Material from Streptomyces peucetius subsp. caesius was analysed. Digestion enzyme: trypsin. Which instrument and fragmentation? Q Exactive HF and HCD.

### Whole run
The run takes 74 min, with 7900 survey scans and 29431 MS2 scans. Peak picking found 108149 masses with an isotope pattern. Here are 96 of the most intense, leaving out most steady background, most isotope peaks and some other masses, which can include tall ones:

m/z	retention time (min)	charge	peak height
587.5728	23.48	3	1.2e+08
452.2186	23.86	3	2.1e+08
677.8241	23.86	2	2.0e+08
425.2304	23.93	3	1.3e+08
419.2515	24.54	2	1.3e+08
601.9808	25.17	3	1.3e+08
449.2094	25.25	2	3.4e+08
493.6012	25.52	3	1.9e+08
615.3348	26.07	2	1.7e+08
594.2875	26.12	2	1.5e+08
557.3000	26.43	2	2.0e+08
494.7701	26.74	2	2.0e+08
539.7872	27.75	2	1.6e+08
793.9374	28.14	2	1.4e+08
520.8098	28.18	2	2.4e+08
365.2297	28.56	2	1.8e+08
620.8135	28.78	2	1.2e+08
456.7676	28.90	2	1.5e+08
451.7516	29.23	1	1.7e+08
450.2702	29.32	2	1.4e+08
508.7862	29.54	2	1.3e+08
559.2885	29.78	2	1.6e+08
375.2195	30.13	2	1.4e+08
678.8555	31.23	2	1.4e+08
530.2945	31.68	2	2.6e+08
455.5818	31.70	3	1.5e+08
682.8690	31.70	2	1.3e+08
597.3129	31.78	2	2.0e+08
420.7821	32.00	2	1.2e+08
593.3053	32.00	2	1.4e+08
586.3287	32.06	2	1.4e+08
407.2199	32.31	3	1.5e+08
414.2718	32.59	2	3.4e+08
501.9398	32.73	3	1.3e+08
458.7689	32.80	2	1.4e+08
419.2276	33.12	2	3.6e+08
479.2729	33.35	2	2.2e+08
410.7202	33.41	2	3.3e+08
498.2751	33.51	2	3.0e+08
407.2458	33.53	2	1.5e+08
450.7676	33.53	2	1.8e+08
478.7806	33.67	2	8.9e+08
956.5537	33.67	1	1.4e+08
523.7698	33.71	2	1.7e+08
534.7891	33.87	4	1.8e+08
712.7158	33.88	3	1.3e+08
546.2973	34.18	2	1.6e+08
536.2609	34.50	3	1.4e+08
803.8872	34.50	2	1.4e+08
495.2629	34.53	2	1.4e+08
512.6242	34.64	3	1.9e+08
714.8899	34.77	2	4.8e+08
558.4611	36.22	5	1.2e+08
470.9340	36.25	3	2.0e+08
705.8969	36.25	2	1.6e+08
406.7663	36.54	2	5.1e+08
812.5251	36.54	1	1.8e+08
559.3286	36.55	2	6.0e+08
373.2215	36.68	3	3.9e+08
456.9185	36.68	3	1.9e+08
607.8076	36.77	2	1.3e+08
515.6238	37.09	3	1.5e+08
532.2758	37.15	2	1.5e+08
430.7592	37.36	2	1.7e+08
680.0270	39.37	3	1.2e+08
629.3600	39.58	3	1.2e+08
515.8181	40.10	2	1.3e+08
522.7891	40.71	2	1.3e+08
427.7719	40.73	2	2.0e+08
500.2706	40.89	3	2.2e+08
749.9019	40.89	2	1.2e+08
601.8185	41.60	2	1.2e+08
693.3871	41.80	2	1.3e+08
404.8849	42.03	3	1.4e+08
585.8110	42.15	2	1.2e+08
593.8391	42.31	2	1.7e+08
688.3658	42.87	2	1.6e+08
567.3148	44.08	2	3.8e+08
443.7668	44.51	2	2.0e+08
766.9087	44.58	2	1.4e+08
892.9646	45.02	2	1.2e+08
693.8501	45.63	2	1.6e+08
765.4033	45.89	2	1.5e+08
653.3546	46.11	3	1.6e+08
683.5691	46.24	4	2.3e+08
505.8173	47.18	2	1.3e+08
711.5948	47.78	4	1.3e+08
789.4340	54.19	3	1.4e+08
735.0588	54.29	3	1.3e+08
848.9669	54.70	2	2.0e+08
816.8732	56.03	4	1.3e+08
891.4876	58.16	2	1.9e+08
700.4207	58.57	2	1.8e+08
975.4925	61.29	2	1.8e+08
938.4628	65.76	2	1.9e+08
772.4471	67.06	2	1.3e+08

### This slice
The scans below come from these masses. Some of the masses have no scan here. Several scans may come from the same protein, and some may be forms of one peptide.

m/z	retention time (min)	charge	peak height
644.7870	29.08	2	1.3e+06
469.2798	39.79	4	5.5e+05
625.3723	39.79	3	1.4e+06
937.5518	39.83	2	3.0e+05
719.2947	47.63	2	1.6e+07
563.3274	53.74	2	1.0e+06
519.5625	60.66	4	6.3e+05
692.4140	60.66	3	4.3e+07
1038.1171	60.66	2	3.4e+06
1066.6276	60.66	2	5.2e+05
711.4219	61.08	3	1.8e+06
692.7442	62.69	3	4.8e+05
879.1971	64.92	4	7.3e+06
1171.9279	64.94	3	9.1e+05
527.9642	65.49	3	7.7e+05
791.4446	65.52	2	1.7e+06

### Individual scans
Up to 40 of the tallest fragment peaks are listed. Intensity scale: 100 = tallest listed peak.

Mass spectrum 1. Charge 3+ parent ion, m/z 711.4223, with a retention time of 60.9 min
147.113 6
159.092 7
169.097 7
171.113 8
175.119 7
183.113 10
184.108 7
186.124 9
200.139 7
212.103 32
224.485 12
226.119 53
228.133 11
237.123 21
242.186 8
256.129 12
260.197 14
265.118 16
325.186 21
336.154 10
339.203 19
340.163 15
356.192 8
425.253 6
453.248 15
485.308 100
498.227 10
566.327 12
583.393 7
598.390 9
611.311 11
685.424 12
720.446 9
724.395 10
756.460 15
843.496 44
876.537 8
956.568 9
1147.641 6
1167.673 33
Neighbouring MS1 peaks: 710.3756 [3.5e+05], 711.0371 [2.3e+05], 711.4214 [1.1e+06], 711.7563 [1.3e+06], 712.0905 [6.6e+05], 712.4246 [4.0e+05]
Interpreted peaks:
ion	m/z
y4	485.308
int PQ	226.119
y8	843.496
y11	1167.673
int PN	212.103
int LPN	325.186
int IPQ	339.203
int PGANI	453.248
int PGAN	340.163
y7	756.460
y2	260.197
int PGANII	566.327
b2	256.129
y6	685.424
a2	228.133
b6	611.311
b5	498.227
b7	724.395
y5	598.390
y9	956.568
int GANI	356.192
y2-H2O	242.186
int PN-CO	184.108
y1	147.113
Likeliest peptide: (+57.02)-TPGANIIKLPNISASIPQLK, probability 70%

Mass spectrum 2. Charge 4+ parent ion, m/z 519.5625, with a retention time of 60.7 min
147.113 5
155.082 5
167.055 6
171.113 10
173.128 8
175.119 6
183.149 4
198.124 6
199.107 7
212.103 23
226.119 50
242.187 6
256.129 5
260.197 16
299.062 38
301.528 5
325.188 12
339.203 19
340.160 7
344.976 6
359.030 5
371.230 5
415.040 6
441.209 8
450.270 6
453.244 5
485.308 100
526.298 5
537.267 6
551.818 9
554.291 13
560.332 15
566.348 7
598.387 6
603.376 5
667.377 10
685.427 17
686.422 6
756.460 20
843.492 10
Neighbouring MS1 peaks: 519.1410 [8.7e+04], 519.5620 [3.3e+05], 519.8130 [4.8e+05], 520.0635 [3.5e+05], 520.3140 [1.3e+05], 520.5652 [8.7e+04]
Interpreted peaks:
ion	m/z
y4	485.308
int PQ	226.119
int PN	212.103
y7	756.460
int IPQ	339.203
y6	685.427
y2	260.197
b11++	560.332
b6	554.291
int LPN	325.188
b7	667.377
a2	171.113
y8	843.492
b11-NH3++	551.818
b5	441.209
int PGAN	340.160
b2	199.107
y5	598.387
y2-H2O	242.187
int PQ-CO	198.124
b6-NH3	537.267
b3	256.129
y3-NH3	371.230
int PG	155.082
int PGANI	453.244
a6	526.298
y1	147.113
Likeliest peptide: TPGANIIKLPNISASIPQLK, probability 99%

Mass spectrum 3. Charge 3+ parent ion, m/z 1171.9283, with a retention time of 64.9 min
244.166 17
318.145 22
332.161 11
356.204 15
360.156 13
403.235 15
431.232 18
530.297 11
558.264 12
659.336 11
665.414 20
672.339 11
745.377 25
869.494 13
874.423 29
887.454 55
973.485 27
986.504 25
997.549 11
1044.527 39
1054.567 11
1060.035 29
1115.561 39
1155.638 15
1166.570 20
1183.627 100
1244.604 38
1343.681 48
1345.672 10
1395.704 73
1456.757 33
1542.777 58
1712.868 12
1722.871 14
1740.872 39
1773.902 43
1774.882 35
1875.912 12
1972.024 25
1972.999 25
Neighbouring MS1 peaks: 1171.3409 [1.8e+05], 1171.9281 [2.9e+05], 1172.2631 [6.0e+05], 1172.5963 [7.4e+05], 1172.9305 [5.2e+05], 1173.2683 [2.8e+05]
Interpreted peaks:
ion	m/z
b13	1183.627
b15	1395.704
b16	1542.777
y16++	887.454
y12	1343.681
y16	1773.902
b18	1740.872
y10	1115.561
y9	1044.527
y11	1244.604
y13	1456.757
y7	874.423
y19++	1060.035
y8	973.485
y18++	986.504
y18	1972.024
y6	745.377
int PGY	318.145
b7	665.414
int PGYI	431.232
y2	244.166
b4	356.204
b18-H2O	1722.871
b9	869.494
int PDF	360.156
y33-H2O++	1712.868
int PGYIV	530.297
b11	997.549
b12	1054.567
y12++	672.339
Likeliest peptide: AAGRPVIGFGAGEPDFPTPGYIVEAAVEAC(+57.02)RNPK, probability 99%

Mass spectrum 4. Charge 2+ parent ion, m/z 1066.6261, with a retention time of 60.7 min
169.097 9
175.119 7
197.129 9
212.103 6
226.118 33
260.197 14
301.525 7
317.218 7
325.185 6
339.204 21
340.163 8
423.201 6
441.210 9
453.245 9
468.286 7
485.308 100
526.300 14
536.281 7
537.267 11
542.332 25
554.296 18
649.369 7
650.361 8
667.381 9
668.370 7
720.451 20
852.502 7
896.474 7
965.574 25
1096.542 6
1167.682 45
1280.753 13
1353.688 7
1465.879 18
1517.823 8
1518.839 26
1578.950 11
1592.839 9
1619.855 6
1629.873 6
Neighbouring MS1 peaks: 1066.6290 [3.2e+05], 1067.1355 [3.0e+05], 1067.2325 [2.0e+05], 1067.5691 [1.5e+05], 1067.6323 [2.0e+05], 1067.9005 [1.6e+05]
Interpreted peaks:
ion	m/z
y4	485.308
y11	1167.682
int PQ	226.118
b9	965.574
int IPQ	339.204
y13	1465.879
b6	554.296
y2	260.197
a6	526.300
y12	1280.753
b6-NH3	537.267
y14	1578.950
b5	441.210
b7	667.381
int PGANI	453.245
b15-NH3	1517.823
b7-NH3	650.361
int PGAN	340.163
b6-H2O	536.281
y4-NH3	468.286
b7-H2O	649.369
b8	852.502
int LPN	325.185
b5-H2O	423.201
int PN	212.103
Likeliest peptide: TPGANIIK(+57.02)LPNISASIPQLK, probability 40%

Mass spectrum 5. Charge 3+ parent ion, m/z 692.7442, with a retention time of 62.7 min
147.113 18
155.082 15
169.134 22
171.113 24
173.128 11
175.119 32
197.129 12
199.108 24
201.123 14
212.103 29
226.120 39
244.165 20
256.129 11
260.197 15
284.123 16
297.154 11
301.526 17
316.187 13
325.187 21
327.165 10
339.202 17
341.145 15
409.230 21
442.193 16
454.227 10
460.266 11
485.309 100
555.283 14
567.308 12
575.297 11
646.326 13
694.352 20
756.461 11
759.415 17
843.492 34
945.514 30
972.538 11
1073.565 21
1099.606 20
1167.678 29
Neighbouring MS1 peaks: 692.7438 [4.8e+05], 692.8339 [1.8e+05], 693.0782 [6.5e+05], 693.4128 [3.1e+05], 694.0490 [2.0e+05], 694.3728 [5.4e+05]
Compared with scan 2, this peptide measures about 0.99 Da heavier. The peaks in common include scan 2's b2, b3, y1, y2, y4, y7 and y8. Moved by the same mass: scan 2's b5 to 442.193, b6 to 555.283.
Interpreted peaks:
ion	m/z
y4	485.309
int PGA	226.120
y8	843.492
y11	1167.678
b2	199.108
a2	171.113
int LPN	325.187
y1	147.113
int IPQ	339.202
b5	442.193
int PGAN(+0.98)	341.145
y2	260.197
b6	555.283
y7	756.461
b3	256.129
b4	327.165
int PGAN(+0.98)I	454.227
Likeliest peptide: TPGAN(+0.98)IIKLPNISASIPQLK, probability 95%

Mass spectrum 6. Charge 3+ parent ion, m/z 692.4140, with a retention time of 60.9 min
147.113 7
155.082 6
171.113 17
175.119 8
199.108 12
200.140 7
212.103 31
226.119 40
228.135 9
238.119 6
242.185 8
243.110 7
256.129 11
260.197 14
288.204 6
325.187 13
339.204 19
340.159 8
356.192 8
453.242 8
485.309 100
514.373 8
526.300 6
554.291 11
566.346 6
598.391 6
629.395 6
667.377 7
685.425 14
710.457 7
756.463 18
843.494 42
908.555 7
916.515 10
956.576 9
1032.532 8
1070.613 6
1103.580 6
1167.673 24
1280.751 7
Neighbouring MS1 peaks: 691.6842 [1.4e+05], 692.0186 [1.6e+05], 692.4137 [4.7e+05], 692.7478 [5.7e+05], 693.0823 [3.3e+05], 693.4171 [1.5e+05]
Same neutral mass as scan 2, at another charge and at about the same time. Recurring here: scan 2's b7, y1, y2, y4, y5, y6, y7 and y8.
Interpreted peaks:
ion	m/z
y4	485.309
y8	843.494
int PQ	226.119
int PN	212.103
y11	1167.673
int IPQ	339.204
y7	756.463
a2	171.113
y2	260.197
y6	685.425
int LPN	325.187
b2	199.108
b3	256.129
b6	554.291
a3	228.135
y9	956.576
int GANI	356.192
int PGAN	340.159
y2-H2O	242.185
int GAN	243.110
b7	667.377
y1	147.113
b9	908.555
y12	1280.751
y5	598.391
int PG	155.082
b3-H2O	238.119
a6	526.300
y10	1070.613
Likeliest peptide: TPGANIIKLPNISASIPQLK, probability 99%

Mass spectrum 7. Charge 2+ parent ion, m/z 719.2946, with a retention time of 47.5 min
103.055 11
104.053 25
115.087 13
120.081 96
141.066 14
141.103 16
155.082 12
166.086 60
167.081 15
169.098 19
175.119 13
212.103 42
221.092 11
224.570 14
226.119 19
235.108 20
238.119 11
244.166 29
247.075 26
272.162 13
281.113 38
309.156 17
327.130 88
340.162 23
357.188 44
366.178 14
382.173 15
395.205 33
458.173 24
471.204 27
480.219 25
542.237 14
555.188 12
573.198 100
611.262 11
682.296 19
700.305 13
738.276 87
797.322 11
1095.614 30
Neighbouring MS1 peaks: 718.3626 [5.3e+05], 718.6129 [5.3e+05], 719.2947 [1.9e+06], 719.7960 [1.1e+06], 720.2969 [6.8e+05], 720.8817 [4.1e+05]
Interpreted peaks: -
Likeliest peptide: no confident match

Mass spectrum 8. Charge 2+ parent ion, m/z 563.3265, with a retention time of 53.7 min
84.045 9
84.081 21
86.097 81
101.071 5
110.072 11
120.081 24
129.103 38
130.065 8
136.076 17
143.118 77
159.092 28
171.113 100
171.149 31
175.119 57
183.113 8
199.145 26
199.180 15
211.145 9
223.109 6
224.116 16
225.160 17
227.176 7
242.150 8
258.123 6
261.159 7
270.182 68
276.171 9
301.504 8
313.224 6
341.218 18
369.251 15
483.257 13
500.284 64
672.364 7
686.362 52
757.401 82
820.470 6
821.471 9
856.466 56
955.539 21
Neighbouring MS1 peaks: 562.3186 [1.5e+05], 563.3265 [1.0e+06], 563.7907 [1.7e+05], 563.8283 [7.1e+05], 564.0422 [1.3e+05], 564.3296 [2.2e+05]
Interpreted peaks:
ion	m/z
b2	171.113
y6	757.401
Imm-L/I	86.097
a2	143.118
b3	270.182
y4	500.284
y1	175.119
y7	856.466
y5	686.362
int VV-CO	171.149
Imm-W	159.092
int VV	199.145
y8	955.539
b4	369.251
y4-NH3	483.257
int PL	211.145
int AW	258.123
Likeliest peptide: AVVVAWPLDR, probability 99%

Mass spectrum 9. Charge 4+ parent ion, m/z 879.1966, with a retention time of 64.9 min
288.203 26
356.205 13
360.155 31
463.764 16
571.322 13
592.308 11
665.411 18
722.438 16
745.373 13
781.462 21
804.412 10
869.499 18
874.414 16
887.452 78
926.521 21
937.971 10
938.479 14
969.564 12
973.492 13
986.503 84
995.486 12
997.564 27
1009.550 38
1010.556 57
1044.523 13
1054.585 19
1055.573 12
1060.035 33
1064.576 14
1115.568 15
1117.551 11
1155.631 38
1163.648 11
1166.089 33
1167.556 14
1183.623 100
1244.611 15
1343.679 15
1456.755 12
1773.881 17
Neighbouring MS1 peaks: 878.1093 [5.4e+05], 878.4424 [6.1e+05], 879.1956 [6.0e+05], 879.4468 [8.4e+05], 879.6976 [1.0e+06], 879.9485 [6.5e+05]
The same neutral mass as scan 3, at another charge and at about the same time. Shared peaks include that scan's y10, y11, y12, y13, y16, y16++, y18++ and y19++.
Interpreted peaks:
ion	m/z
b13	1183.623
y18++	986.503
y16++	887.452
a13	1155.631
y19++	1060.035
y21++	1166.089
int PDF	360.155
b11	997.564
b10	926.521
b12	1054.585
b9	869.499
b7	665.411
y16	1773.881
b10++	463.764
b8	722.438
y7	874.414
y12	1343.679
y11	1244.611
y10	1115.568
y17++ 13C	938.479
b4	356.205
int PVIGFG	571.322
y8	973.492
y6	745.373
y9	1044.523
a11	969.564
y13	1456.755
b13++	592.308
y20++	1117.551
y17++	937.971
Likeliest peptide: AAGRPVIGFGAGEPDFPTPGYIVEAAVEAC(+57.02)RNPK, probability 99%

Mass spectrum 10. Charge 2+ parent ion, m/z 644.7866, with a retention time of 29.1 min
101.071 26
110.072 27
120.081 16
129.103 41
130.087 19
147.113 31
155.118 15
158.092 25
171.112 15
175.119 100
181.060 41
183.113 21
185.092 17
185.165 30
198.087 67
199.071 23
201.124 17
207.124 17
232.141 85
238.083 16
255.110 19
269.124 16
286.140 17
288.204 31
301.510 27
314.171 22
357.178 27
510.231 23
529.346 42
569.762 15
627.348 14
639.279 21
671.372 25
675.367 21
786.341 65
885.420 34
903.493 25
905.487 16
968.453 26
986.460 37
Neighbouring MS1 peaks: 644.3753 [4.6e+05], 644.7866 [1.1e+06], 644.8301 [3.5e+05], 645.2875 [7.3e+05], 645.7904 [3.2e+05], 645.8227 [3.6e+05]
Interpreted peaks: -
Likeliest peptide: no confident match

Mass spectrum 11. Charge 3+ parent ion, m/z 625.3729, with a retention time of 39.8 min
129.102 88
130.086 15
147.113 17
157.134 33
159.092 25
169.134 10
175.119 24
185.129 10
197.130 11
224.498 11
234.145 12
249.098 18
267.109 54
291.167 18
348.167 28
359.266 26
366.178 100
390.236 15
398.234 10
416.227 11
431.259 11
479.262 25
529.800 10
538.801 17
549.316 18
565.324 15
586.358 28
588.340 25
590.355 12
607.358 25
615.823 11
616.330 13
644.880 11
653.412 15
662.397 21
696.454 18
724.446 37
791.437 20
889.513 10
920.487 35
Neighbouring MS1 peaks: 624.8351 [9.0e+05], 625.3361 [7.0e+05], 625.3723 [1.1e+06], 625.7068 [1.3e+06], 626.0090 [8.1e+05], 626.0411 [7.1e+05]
Interpreted peaks:
ion	m/z
y1-H2O	129.102
b8	724.446
y6	586.358
b12++	588.340
y3	291.167
a8	696.454
y1	147.113
b11++	538.801
y1-NH3	130.086
b7	653.412
y4	390.236
y2	234.145
b13++	644.880
b9++	431.259
b11-H2O++	529.800
Likeliest peptide: RLGAVGVAHTNVLPVVGSK, probability 99%

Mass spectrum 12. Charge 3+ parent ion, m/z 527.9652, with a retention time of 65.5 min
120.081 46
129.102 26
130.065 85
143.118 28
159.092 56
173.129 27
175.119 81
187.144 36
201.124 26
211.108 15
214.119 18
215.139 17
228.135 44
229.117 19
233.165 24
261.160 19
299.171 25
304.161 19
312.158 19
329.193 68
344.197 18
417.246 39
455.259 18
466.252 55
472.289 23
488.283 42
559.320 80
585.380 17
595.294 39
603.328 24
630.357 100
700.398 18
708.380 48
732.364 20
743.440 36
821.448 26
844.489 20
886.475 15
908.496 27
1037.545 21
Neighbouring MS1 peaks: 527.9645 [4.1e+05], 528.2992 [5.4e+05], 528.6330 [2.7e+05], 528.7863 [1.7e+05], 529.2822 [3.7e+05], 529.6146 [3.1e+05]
Interpreted peaks:
ion	m/z
y6	630.357
y1	175.119
y5	559.320
Imm-W	159.092
b2	228.135
y4	488.283
y3	417.246
int TL-CO	187.144
y7	743.440
b3	299.171
y8	844.489
y2	304.161
int AAA	214.119
b5	455.259
int TL	215.139
b2-NH3	211.108
Likeliest peptide: VQAVGPWTLAAALER, probability 99%

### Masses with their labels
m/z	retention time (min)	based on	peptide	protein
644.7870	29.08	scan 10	unknown	-
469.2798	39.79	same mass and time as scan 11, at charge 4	RLGAVGVAHTNVLPVVGSK	-
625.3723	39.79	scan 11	RLGAVGVAHTNVLPVVGSK	-
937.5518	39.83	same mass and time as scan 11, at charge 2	RLGAVGVAHTNVLPVVGSK	-
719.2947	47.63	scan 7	unknown	-
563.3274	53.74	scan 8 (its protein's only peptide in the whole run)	AVVVAWPLDR	lepB (rests on one peptide)
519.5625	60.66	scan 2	TPGANIIKLPNISASIPQLK	-
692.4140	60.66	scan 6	TPGANIIKLPNISASIPQLK	-
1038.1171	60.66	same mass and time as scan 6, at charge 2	TPGANIIKLPNISASIPQLK	-
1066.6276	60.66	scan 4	TPGANIIK(+57.02)LPNISASIPQLK (only a guess)	-
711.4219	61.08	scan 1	(+57.02)-TPGANIIKLPNISASIPQLK (uncertain)	-
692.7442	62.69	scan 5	TPGAN(+0.98)IIKLPNISASIPQLK	-
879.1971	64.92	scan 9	AAGRPVIGFGAGEPDFPTPGYIVEAAVEAC(+57.02)RNPK	-
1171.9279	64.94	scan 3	AAGRPVIGFGAGEPDFPTPGYIVEAAVEAC(+57.02)RNPK	-
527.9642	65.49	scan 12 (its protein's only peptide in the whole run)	VQAVGPWTLAAALER	Methionine synthase (A0ABY6IC33) (rests on one peptide)
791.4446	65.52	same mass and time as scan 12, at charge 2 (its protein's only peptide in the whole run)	VQAVGPWTLAAALER	Methionine synthase (A0ABY6IC33) (rests on one peptide)